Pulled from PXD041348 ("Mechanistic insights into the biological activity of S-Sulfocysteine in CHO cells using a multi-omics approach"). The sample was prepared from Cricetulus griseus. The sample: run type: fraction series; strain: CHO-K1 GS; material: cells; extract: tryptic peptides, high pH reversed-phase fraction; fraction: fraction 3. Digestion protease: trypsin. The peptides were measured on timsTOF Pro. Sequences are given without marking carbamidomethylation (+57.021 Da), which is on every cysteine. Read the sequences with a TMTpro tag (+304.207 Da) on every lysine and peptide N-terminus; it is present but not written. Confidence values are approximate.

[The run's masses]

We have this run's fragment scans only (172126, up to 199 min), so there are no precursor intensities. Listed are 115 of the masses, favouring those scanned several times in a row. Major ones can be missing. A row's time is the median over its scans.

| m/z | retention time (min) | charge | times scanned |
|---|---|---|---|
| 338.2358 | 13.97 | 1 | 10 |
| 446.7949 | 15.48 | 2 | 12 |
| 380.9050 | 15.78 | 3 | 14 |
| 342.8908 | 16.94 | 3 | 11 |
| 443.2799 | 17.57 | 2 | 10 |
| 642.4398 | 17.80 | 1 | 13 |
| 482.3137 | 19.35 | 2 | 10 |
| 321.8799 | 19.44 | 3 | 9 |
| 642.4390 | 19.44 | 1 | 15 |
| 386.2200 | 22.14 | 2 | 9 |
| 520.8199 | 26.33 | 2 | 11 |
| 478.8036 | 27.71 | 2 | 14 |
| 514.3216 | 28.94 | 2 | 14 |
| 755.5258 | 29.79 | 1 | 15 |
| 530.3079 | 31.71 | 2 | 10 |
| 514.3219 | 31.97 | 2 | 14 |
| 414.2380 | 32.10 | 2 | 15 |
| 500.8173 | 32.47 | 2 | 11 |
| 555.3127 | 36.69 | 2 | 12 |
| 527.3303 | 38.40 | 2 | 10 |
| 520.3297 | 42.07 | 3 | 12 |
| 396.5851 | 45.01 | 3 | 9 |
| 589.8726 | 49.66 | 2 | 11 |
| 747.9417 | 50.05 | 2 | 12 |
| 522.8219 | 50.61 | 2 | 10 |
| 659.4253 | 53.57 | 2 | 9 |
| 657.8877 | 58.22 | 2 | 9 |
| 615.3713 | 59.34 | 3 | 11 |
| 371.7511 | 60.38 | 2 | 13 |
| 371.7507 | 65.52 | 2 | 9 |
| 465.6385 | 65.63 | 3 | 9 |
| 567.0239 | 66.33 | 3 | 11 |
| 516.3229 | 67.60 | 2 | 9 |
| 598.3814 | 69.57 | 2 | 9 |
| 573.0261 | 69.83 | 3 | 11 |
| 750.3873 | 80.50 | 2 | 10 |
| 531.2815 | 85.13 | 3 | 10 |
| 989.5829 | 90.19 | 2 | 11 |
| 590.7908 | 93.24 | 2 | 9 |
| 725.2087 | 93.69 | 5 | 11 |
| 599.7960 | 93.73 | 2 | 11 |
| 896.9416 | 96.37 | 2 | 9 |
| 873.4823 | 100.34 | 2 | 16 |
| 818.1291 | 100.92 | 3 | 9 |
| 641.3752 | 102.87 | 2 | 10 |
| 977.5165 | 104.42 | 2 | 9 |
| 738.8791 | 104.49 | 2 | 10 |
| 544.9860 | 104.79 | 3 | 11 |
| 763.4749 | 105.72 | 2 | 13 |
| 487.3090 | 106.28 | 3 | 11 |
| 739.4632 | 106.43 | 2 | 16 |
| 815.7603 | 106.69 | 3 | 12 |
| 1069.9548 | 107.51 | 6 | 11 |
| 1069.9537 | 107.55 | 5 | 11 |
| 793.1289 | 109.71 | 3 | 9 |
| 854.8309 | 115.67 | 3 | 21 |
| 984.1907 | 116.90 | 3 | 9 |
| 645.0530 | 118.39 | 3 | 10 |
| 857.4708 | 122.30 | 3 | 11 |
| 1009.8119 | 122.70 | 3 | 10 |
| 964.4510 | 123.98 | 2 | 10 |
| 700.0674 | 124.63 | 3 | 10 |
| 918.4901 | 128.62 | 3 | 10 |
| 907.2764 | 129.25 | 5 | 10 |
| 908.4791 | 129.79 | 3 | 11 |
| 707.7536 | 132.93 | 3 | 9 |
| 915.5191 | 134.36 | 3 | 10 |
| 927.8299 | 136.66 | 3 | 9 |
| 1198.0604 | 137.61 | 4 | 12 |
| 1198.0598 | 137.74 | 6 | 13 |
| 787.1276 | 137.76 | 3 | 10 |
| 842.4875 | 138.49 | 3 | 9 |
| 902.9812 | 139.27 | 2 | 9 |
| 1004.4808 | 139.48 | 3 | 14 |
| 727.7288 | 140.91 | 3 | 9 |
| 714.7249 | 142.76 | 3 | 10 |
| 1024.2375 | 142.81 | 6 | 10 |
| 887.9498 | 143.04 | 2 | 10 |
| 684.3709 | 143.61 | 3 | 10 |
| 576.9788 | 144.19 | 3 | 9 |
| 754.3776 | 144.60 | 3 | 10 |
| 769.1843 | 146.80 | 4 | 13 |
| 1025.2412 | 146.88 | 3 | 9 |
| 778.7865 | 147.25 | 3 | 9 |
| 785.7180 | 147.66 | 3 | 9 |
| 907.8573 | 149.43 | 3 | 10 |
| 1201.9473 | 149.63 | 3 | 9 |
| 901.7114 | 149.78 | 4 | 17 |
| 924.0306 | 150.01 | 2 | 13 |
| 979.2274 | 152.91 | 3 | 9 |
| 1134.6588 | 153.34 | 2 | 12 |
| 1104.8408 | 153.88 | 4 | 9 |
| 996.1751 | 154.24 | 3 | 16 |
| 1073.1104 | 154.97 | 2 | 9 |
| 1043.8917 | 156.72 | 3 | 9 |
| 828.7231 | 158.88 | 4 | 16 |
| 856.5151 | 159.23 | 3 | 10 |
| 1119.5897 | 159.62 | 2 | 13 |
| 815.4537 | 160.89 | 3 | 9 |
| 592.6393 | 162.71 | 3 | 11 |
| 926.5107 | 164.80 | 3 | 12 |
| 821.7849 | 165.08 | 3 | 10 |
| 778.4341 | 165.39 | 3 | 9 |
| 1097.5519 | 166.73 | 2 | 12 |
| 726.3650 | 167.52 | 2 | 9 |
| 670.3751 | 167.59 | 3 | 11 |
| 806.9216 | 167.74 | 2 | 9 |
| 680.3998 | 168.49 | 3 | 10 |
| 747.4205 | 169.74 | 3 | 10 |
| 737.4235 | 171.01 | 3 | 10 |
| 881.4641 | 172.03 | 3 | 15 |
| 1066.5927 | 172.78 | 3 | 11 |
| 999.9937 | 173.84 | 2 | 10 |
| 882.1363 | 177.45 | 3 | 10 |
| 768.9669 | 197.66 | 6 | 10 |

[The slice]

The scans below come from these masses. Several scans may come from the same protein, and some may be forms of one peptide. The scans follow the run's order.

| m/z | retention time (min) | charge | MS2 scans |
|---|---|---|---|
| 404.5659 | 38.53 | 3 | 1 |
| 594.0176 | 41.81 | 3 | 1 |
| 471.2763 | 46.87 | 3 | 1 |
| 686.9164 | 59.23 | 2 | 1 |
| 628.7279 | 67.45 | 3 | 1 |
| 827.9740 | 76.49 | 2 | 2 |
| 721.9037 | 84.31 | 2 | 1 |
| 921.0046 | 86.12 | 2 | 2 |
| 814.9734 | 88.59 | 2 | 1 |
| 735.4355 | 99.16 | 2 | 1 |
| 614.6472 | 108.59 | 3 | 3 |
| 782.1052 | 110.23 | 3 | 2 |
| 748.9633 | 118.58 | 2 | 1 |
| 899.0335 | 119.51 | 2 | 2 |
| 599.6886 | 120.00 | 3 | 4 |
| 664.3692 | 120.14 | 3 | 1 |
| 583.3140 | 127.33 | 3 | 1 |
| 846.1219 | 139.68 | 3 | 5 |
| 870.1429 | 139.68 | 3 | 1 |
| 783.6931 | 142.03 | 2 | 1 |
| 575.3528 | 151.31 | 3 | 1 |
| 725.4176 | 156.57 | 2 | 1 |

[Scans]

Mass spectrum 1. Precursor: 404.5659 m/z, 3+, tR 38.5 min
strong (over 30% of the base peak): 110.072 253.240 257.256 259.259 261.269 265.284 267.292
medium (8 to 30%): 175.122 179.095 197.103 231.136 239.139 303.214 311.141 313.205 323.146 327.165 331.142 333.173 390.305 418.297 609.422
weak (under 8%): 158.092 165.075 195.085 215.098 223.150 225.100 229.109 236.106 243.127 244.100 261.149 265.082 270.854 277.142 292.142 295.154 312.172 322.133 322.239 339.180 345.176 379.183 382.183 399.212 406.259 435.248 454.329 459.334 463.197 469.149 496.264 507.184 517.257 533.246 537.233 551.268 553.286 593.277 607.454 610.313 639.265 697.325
Proposed sequence: IPSNPSHR
Assignment confidence: 99%
From: EGF-containing fibulin-like extracellular matrix protein 1 (Efemp1, A0A9J7EZM5)
Fragment annotation: 110.072 (H immonium) | 175.122 (y1+) | 390.305 (a1+) | 418.297 (b1+) | 158.092 (y1-NH3+) | 399.212 (y3+) | 312.172 (y2+) | 496.264 (y4+) | 382.183 (y3-NH3+) | 610.313 (y5+) | 295.154 (y2-NH3+) | 697.325 (y6+) | 593.277 (y5-NH3+)

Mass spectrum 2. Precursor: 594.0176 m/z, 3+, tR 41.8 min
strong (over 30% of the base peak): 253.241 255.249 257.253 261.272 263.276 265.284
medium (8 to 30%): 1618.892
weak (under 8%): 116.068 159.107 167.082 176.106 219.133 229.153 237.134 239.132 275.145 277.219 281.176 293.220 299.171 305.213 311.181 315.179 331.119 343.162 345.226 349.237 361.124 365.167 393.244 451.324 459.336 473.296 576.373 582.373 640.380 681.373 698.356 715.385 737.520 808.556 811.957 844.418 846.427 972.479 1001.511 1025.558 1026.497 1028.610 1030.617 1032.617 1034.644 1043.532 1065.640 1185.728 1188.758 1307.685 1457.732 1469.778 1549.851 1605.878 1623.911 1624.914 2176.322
Proposed sequence: KAQENQQIGR
Assignment confidence: 90%
From: Phospholipase DDHD2 isoform X4 (Ddhd2, A0A9J7JBA5)
Fragment annotation: 345.226 (y3+) | 1026.497 (y9-NH3+) | 1065.640 (b4+) | 715.385 (y6+) | 844.418 (y7+) | 1043.532 (y9+) | 305.213 (whole tag) | 698.356 (y6-NH3+) | 972.479 (y8+) | 808.556 (b2+) | 737.520 (b1+)

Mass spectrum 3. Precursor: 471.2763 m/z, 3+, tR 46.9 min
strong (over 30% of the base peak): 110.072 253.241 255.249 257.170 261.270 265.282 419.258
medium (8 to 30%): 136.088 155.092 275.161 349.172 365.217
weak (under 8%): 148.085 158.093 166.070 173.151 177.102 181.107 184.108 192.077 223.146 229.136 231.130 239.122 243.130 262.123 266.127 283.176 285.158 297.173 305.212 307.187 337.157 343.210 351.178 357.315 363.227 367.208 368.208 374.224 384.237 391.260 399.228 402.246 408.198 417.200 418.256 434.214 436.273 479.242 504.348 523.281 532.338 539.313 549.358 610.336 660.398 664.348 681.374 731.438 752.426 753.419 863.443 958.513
Proposed sequence: NIQAAAHQVR
Assignment confidence: 99%
From: U3 small nucleolar RNA-associated protein 14-like A (I79_004966, G3H3X5)
Fragment annotation: 110.072 (H immonium) | 419.258 (b1+) | 539.313 (y4+) | 158.093 (y1-NH3+) | 532.338 (b2+) | 610.336 (y5+) | 752.426 (y7+) | 391.260 (a1+) | 504.348 (a2+) | 660.398 (b3+) | 351.178 (int(AAAH)) | 402.246 (y3+) | 305.212 (whole tag) | 731.438 (b4+) | 384.237 (y3-H2O+) | 408.198 (int(AAHQ)) | 863.443 (y8-NH3+) | 681.374 (y6+) | 664.348 (y6-NH3+)

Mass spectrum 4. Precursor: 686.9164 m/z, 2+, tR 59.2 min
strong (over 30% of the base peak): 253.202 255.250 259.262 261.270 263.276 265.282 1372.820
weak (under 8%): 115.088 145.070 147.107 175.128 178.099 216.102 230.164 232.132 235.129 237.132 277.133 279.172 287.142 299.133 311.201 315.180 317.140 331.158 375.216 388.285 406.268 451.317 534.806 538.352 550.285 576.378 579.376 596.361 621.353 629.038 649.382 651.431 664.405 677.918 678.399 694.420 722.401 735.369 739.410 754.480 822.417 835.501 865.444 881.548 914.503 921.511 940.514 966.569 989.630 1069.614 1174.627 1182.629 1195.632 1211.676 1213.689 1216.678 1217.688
Proposed sequence: TSQTLSK
Assignment confidence: 90%
From: U3 small nucleolar RNA-associated protein 14-like A (I79_004966, G3H3X5)
Fragment annotation: 678.399 (p-NH3++) | 722.401 (b4+) | 651.431 (y3+) | 451.317 (y1+) | 538.352 (y2+) | 406.268 (b1+) | 677.918 (p-H2O++) | 835.501 (b5+) | 621.353 (b3+)

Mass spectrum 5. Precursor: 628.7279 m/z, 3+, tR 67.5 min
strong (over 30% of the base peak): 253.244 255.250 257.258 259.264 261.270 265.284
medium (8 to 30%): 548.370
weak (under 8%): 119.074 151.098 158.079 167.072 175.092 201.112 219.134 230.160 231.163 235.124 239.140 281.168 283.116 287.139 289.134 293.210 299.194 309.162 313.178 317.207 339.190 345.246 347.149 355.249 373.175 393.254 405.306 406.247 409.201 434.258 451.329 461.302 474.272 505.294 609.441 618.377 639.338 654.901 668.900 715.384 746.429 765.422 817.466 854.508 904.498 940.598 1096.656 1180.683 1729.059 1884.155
Proposed sequence: EAIQASKPK
Assignment confidence: 90%
From: U3 small nucleolar RNA-associated protein 14-like A (I79_004966, G3H3X5)
Fragment annotation: 548.370 (y2+) | 505.294 (b2+) | 618.377 (b3+) | 817.466 (b5+) | 434.258 (b1+) | 746.429 (b4+) | 904.498 (b6+) | 1884.155 (p+) | 668.900 (b7++)

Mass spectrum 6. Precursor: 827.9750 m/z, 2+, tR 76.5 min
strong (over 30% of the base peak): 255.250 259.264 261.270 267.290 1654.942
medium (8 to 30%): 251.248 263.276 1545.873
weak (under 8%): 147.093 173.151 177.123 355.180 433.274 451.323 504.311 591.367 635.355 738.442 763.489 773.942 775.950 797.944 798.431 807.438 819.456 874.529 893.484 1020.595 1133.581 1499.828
Proposed sequence: QAMQEQLAK
Assignment confidence: 90%
From: U3 small nucleolar RNA-associated protein 14-like A (I79_004966, G3H3X5)
Fragment annotation: 1654.942 (p+) | 819.456 (p-NH3++) | 451.323 (y1+) | 763.489 (y4+) | 504.311 (b2+) | 635.355 (b3+) | 433.274 (b1+) | 1020.595 (y6+) | 1133.581 (b7+) | 874.529 (y5-H2O+)

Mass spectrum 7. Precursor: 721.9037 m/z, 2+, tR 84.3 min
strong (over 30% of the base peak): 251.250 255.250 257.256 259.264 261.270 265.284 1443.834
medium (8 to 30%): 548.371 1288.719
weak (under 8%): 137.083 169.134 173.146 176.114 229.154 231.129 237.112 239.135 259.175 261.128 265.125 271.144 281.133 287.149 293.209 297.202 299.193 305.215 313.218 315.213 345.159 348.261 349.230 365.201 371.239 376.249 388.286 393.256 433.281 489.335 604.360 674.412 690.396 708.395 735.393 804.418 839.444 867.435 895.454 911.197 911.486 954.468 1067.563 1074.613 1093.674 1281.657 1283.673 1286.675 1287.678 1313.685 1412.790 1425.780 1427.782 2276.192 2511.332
Proposed sequence: AIDMCPK
Assignment confidence: 90%
From: DnaJ homolog subfamily C member 7 (Dnajc7, A0A8C2MY28)
Fragment annotation: 548.371 (y2+) | 604.360 (b3+) | 708.395 (y3+) | 839.444 (y4+) | 376.249 (b1+) | 735.393 (b4+) | 954.468 (y5+) | 489.335 (b2+) | 305.215 (whole tag) | 348.261 (a1+) | 1067.563 (y6+)

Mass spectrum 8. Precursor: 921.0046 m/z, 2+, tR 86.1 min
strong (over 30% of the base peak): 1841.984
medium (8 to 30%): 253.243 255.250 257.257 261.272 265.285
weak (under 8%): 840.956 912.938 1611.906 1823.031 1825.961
Proposed sequence: SDLSVMQNNPK
Assignment confidence: 60%
Other contenders: something unlisted - 40%
From: U3 small nucleolar RNA-associated protein 14-like A (I79_004966, G3H3X5), if the peptide is right
Fragment annotation: no ion series assigned

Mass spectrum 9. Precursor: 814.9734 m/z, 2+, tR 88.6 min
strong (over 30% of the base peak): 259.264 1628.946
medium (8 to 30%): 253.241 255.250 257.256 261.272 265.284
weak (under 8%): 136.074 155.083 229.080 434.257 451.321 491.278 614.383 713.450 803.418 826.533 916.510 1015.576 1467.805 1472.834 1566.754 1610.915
Proposed sequence: EGPQSIVYK
Assignment confidence: 90%
From: EGF-containing fibulin-like extracellular matrix protein 1 (Efemp1, A0A9J7EZM5)
Fragment annotation: 1628.946 (p+) | 713.450 (y3+) | 614.383 (y2+) | 434.257 (b1+) | 803.418 (b5+) | 916.510 (b6+) | 451.321 (y1+) | 1015.576 (b7+) | 491.278 (b2+) | 826.533 (y4+) | 136.074 (Y immonium)

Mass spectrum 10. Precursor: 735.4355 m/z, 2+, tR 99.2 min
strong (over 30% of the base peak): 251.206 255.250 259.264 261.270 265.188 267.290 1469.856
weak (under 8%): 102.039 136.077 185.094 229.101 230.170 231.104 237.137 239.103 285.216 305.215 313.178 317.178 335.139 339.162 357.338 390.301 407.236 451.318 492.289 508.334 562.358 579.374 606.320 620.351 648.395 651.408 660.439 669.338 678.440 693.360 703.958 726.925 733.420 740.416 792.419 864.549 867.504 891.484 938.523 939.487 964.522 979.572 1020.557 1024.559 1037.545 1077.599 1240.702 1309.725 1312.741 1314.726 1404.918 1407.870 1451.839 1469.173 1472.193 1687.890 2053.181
Proposed sequence: WDSVVQK
Assignment confidence: 90%
From: U3 small nucleolar RNA-associated protein 14-like A (I79_004966, G3H3X5)
Fragment annotation: 1469.856 (p+) | 891.484 (b5+) | 792.419 (b4+) | 678.440 (y3+) | 579.374 (y2+) | 693.360 (b3+) | 606.320 (b2+) | 864.549 (y5+) | 451.318 (y1+) | 726.925 (p-NH3++) | 979.572 (y6+) | 305.215 (whole tag) | 660.439 (y3-H2O+) | 562.358 (y2-NH3+)

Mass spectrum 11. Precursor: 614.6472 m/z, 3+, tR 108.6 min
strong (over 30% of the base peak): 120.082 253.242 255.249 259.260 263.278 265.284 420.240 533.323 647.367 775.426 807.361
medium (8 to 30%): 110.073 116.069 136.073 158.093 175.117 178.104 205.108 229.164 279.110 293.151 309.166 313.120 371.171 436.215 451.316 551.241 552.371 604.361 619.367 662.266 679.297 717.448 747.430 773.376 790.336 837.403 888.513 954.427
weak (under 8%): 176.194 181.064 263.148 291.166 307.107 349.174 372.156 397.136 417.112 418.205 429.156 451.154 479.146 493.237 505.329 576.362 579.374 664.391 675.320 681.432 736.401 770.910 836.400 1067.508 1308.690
Proposed sequence: DLNQLFQQDSSSR
Assignment confidence: 99%
From: ELKS/RAB6-interacting/CAST family member 1 (Erc1, A0A8C2LJ59)
Fragment annotation: 120.082 (F immonium) | 775.426 (b4+) | 533.323 (b2+) | 647.367 (b3+) | 420.240 (b1+) | 807.361 (y7+) | 954.427 (y8+) | 679.297 (y6+) | 175.117 (y1+) | 551.241 (y5+) | 790.336 (y7-NH3+) | 662.266 (y6-NH3+) | 158.093 (y1-NH3+) | 619.367 (a3+) | 747.430 (a4+) | 436.215 (y4+) | 888.513 (b5+) | 505.329 (a2+) | 418.205 (y4-H2O+) | 1067.508 (y9+)

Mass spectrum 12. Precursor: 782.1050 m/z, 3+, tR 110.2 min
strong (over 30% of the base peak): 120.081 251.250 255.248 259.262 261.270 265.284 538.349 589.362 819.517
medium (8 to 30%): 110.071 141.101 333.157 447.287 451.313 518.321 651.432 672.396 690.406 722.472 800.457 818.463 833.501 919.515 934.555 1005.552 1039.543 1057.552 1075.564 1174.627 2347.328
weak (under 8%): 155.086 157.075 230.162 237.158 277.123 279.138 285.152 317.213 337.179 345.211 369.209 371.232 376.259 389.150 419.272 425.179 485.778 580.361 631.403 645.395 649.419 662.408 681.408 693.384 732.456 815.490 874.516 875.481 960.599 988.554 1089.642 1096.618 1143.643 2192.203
Proposed sequence: AAAATQTSSVFADPAISK
Assignment confidence: 99%
From: Small ribosomal subunit protein uS7m (Mrps7, A0A8C2MSR5)
Fragment annotation: 819.517 (y5+) | 120.081 (F immonium) | 589.362 (b4+) | 538.349 (y2+) | 919.515 (b7+) | 690.406 (b5+) | 518.321 (b3+) | 651.432 (y3+) | 800.457 (b6-H2O+) | 451.313 (y1+) | 934.555 (y6+) | 818.463 (b6+) | 722.472 (y4+) | 672.396 (b5-H2O+) | 1075.564 (b9-H2O+) | 1174.627 (b10-H2O+) | 447.287 (b2+) | 988.554 (b8-H2O+) | 317.213 (y3-H2O++) | 662.408 (a5+) | 369.209 (int(PAIS)) | 376.259 (b1+)

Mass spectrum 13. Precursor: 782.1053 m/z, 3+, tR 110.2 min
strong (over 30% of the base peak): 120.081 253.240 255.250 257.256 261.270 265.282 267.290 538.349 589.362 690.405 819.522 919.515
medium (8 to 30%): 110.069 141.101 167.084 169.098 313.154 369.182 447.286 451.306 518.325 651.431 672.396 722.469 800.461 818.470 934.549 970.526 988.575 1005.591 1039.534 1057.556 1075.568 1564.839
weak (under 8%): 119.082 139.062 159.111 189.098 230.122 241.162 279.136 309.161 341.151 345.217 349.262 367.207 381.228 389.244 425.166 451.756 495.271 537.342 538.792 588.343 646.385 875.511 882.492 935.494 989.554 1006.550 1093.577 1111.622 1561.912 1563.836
Same precursor as scan 12 and at about the same time. Shared peaks include scan 12's b5+, b6+, b7+, y2+, y3+, y4+, y5+ and y6+.
Proposed sequence: AAAATQTSSVFADPAISK
Assignment confidence: 99%
From: Small ribosomal subunit protein uS7m (Mrps7, A0A8C2MSR5)
Fragment annotation: 819.522 (y5+) | 538.349 (y2+) | 589.362 (b4+) | 120.081 (F immonium) | 690.405 (b5+) | 919.515 (b7+) | 518.325 (b3+) | 651.431 (y3+) | 934.549 (y6+) | 672.396 (b5-H2O+) | 818.470 (b6+) | 722.469 (y4+) | 800.461 (b6-H2O+) | 1005.591 (y7+) | 1075.568 (b9-H2O+) | 447.286 (b2+) | 1093.577 (b9+) | 1006.550 (b8+)

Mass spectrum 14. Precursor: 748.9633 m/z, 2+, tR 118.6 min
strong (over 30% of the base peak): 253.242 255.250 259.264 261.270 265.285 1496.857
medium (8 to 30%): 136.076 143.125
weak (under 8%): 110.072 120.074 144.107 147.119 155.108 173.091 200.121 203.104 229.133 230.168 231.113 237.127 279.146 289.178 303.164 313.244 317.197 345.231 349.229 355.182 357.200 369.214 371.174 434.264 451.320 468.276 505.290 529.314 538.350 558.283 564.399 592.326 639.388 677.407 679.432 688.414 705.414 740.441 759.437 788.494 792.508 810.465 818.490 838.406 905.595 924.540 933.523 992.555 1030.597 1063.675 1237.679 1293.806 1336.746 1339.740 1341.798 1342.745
Proposed sequence: EASLLDLK
Assignment confidence: 90%
From: ELKS/RAB6-interacting/CAST family member 1 (Erc1, A0A8C2LJ59)
Fragment annotation: 933.523 (b6+) | 792.508 (y4+) | 705.414 (b4+) | 434.264 (b1+) | 679.432 (y3+) | 451.320 (y1+) | 592.326 (b3+) | 818.490 (b5+) | 740.441 (p-NH3++) | 505.290 (b2+) | 564.399 (y2+) | 1063.675 (y7+) | 905.595 (y5+)

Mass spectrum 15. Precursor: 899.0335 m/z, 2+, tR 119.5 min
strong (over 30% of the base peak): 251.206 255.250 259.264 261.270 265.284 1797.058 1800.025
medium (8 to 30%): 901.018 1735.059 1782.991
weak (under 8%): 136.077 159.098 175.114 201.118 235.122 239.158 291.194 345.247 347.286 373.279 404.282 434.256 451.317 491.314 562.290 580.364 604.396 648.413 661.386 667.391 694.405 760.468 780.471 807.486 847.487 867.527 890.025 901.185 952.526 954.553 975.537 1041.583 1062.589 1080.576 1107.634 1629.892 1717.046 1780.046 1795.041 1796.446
Proposed sequence: VSLLQGDLSEK
Assignment confidence: 90%
From: ELKS/RAB6-interacting/CAST family member 1 (Erc1, A0A8C2LJ59)
Fragment annotation: 1797.058 (p+) | 952.526 (y6+) | 451.317 (y1+) | 604.396 (b3+) | 1062.589 (y7-H2O+) | 890.025 (p-H2O++) | 404.282 (b1+) | 580.364 (y2+) | 1080.576 (y7+) | 667.391 (y3+) | 491.314 (b2+) | 780.471 (y4+)

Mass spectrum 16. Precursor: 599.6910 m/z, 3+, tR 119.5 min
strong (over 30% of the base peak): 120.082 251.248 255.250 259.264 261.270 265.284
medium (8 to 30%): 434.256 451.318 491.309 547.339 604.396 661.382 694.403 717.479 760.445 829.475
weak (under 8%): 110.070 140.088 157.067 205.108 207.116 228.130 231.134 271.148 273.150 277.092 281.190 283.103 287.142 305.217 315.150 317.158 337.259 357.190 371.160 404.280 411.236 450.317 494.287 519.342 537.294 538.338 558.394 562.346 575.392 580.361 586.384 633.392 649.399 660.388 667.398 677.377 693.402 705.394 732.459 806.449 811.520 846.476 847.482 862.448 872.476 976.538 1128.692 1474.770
The same neutral mass as scan 15, in a different charge state and at about the same time. Recurring here: that scan's b1+, b2+, b3+, y1+, y2+ and y3+.
Proposed sequence: VSLLQGDLSEK
Assignment confidence: 90%
From: ELKS/RAB6-interacting/CAST family member 1 (Erc1, A0A8C2LJ59)
Fragment annotation: 604.396 (b3+) | 717.479 (b4+) | 491.309 (b2+) | 451.318 (y1+) | 586.384 (b3-H2O+) | 404.280 (b1+) | 562.346 (y2-H2O+) | 667.398 (y3+) | 580.361 (y2+)

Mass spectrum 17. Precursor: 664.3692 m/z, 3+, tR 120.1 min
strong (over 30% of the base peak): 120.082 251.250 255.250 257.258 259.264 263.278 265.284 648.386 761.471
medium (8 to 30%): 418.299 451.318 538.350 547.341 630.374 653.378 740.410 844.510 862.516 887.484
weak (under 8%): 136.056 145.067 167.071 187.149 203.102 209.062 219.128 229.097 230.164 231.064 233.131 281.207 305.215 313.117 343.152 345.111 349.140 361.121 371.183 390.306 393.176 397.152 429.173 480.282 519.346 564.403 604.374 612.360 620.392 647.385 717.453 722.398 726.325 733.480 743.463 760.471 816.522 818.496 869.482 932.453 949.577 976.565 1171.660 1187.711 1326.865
Proposed sequence: LETLTNQFSDSK
Assignment confidence: 99%
From: ELKS/RAB6-interacting/CAST family member 1 (Erc1, A0A8C2LJ59)
Fragment annotation: 648.386 (b3+) | 120.082 (F immonium) | 761.471 (b4+) | 740.410 (y4+) | 547.341 (b2+) | 653.378 (y3+) | 630.374 (b3-H2O+) | 538.350 (y2+) | 451.318 (y1+) | 418.299 (b1+) | 887.484 (y5+) | 862.516 (b5+) | 844.510 (b5-H2O+) | 743.463 (b4-H2O+) | 733.480 (a4+) | 305.215 (whole tag) | 519.346 (a2+) | 390.306 (a1+) | 976.565 (b6+) | 620.392 (a3+) | 722.398 (y4-H2O+) | 869.482 (y5-H2O+)

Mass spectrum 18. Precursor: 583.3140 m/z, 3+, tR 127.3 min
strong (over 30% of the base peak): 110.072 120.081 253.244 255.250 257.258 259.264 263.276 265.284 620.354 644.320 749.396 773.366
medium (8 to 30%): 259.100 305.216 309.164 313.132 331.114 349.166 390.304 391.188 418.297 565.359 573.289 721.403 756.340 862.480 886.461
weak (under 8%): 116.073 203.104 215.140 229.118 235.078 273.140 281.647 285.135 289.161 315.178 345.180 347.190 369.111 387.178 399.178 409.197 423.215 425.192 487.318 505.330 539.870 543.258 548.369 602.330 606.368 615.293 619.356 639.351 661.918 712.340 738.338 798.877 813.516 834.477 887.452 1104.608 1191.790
Proposed sequence: LSDELLEAFHNR
Assignment confidence: 99%
From: Small ribosomal subunit protein uS7m (Mrps7, A0A8C2MSR5)
Fragment annotation: 110.072 (H immonium) | 749.396 (b4+) | 120.081 (F immonium) | 620.354 (b3+) | 644.320 (y5+) | 773.366 (y6+) | 721.403 (a4+) | 862.480 (b5+) | 886.461 (y7+) | 418.297 (b1+) | 573.289 (y4+) | 756.340 (y6-NH3+) | 305.216 (whole tag) | 390.304 (a1+) | 487.318 (b2-H2O+) | 399.178 (int(FHN)) | 409.197 (y3-NH3+) | 505.330 (b2+) | 289.161 (y2+) | 1104.608 (b7+)

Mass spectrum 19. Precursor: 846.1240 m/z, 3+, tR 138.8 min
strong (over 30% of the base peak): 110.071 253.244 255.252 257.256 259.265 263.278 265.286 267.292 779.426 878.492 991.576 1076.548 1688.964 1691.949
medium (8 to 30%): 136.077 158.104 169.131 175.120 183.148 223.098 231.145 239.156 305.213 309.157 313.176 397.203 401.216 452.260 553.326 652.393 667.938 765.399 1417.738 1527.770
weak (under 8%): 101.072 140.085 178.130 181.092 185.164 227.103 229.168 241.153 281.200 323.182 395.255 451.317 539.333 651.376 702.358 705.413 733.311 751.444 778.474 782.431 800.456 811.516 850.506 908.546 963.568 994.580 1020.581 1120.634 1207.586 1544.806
Proposed sequence: TFPEVIQPLMPVDNHIPER
Assignment confidence: 99%
From: Syndecan (Sdc4, G3HLT3)
Fragment annotation: 779.426 (b4+) | 878.492 (b5+) | 1076.548 (y9+) | 991.576 (b6+) | 110.071 (H immonium) | 1417.738 (y12+) | 553.326 (b2+) | 175.120 (y1+) | 765.399 (y6+) | 305.213 (whole tag) | 1527.770 (y13-H2O+) | 401.216 (y3+) | 1207.586 (y10+) | 101.072 (Q immonium)

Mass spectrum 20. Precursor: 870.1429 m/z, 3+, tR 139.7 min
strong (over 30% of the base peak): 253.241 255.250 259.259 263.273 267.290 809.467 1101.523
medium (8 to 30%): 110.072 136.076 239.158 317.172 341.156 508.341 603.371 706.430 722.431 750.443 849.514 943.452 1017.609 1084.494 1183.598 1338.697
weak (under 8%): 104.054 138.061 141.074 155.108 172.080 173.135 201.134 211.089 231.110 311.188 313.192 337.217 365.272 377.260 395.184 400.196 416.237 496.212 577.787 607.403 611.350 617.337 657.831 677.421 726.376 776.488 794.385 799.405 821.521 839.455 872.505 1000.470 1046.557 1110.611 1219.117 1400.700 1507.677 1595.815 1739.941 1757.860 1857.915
Proposed sequence: unassigned
Some peaks fit a peptide that may have been co-isolated: SFMESGGTVLSTNWSDVGK (3+), giving 508.341 (y2+) | 809.467 (y5+) | 943.452 (b6+) | 1000.470 (b7+) | 1101.523 (b8+) | 1400.700 (b11+)

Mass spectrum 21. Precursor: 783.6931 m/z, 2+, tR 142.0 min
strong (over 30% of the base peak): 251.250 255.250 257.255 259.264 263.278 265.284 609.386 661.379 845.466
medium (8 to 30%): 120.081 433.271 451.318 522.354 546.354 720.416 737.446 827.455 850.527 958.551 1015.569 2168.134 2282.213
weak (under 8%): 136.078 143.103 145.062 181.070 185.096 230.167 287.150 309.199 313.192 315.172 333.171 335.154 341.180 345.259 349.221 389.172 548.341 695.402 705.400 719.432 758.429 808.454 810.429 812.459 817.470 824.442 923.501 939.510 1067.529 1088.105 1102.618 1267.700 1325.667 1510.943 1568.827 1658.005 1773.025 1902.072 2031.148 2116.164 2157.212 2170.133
Proposed sequence: none found
Some peaks fit a peptide that may have been co-isolated: QIDPSLGSQEDFKDLLQSAK (4+), giving 451.318 (y1+) | 522.354 (y2+) | 546.354 (b2+) | 609.386 (y3+) | 737.446 (y4+) | 845.466 (b5+) | 850.527 (y5+) | 958.551 (b6+) | 1015.569 (b7+) | 1510.943 (y8+) | 1658.005 (y9+) | 1902.072 (y11+) | 2282.213 (b15+)

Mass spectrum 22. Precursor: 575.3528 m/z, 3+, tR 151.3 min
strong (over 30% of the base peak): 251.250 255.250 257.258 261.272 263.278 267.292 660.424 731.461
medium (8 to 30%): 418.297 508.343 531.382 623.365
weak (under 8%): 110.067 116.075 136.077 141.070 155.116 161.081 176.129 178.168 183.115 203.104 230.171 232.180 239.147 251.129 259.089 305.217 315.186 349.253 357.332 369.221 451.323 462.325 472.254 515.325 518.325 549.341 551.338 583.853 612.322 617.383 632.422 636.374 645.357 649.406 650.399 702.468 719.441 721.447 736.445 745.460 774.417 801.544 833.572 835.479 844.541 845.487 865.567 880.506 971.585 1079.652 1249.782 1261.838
Proposed sequence: LLEAIGSLDGK
Assignment confidence: 99%
From: U3 small nucleolar RNA-associated protein 14-like A (I79_004966, G3H3X5)
Fragment annotation: 660.424 (b3+) | 731.461 (b4+) | 418.297 (b1+) | 531.382 (b2+) | 623.365 (y3+) | 508.343 (y2+) | 451.323 (y1+) | 632.422 (a3+) | 645.357 (y10-NH3++) | 880.506 (y6+) | 736.445 (y4+) | 844.541 (b5+)

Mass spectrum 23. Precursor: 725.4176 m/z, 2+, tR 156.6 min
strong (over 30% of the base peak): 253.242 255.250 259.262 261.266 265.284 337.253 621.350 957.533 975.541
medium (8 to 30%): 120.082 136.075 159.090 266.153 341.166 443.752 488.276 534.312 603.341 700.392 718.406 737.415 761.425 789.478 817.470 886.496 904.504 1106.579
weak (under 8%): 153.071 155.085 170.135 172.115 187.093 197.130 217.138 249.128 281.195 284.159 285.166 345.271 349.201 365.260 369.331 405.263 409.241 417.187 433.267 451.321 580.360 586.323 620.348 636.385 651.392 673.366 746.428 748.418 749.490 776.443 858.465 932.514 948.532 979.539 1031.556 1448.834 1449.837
Proposed sequence: QTSPVSAMLVL
Assignment confidence: 99%
From: EGF-containing fibulin-like extracellular matrix protein 1 (Efemp1, A0A9J7EZM5)
Fragment annotation: 621.350 (b3+) | 975.541 (b7+) | 957.533 (b7-H2O+) | 904.504 (b6+) | 603.341 (b3-H2O+) | 1106.579 (b8+) | 817.470 (b5+) | 886.496 (b6-H2O+) | 534.312 (b2+) | 718.406 (b4+) | 700.392 (b4-H2O+) | 789.478 (a5+) | 284.159 (int(SPV)) | 433.267 (b1+)

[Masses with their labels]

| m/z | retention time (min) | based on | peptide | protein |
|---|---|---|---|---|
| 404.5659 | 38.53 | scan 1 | IPSNPSHR | Efemp1 |
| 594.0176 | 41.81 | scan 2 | KAQENQQIGR | Ddhd2 |
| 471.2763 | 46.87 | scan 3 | NIQAAAHQVR | U3 small nucleolar RNA-associated protein 14-like A (G3H3X5) |
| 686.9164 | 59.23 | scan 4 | TSQTLSK | U3 small nucleolar RNA-associated protein 14-like A (G3H3X5) |
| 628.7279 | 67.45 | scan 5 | EAIQASKPK | U3 small nucleolar RNA-associated protein 14-like A (G3H3X5) |
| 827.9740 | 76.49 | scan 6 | QAMQEQLAK | U3 small nucleolar RNA-associated protein 14-like A (G3H3X5) |
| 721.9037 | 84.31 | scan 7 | AIDMCPK | Dnajc7 |
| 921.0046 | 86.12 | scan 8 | SDLSVMQNNPK (uncertain) | U3 small nucleolar RNA-associated protein 14-like A (G3H3X5), if the peptide is right |
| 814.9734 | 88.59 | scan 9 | EGPQSIVYK | Efemp1 |
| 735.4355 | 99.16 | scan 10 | WDSVVQK | U3 small nucleolar RNA-associated protein 14-like A (G3H3X5) |
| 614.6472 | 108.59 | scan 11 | DLNQLFQQDSSSR | Erc1 |
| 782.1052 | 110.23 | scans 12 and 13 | AAAATQTSSVFADPAISK | Mrps7 |
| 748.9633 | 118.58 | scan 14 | EASLLDLK | Erc1 |
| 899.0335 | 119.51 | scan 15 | VSLLQGDLSEK | Erc1 |
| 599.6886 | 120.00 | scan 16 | VSLLQGDLSEK | Erc1 |
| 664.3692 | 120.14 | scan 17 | LETLTNQFSDSK | Erc1 |
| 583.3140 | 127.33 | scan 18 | LSDELLEAFHNR | Mrps7 |
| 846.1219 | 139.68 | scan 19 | TFPEVIQPLMPVDNHIPER | Sdc4 |
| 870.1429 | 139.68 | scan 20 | unknown | - |
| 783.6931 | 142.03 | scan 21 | unknown | - |
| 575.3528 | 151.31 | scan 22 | LLEAIGSLDGK | U3 small nucleolar RNA-associated protein 14-like A (G3H3X5) |
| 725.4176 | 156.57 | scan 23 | QTSPVSAMLVL | Efemp1 |

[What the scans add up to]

- Scans 1, 9 and 23: 3 peptides of EGF-containing fibulin-like extracellular matrix protein 1 (Efemp1, A0A9J7EZM5). These scans cover residues 171-178, 410-418 and 463-473 of its 515 residues.
- Scans 3, 4, 5, 6, 10 and 22: 6 peptides of U3 small nucleolar RNA-associated protein 14-like A (I79_004966, G3H3X5). These scans cover residues 48-58, 139-152, 323-331, 612-620 and 672-681 of its 768 residues. Scan 8 may belong here too.
- Scans 11, 14, 15, 16 and 17: 4 peptides of ELKS/RAB6-interacting/CAST family member 1 (Erc1, A0A8C2LJ59). These scans cover residues 241-253, 489-500 and 661-679 of its 1120 residues.
- Scans 12, 13 and 18: 2 peptides of Small ribosomal subunit protein uS7m (Mrps7, A0A8C2MSR5). These scans cover residues 76-93 and 205-216 of its 242 residues.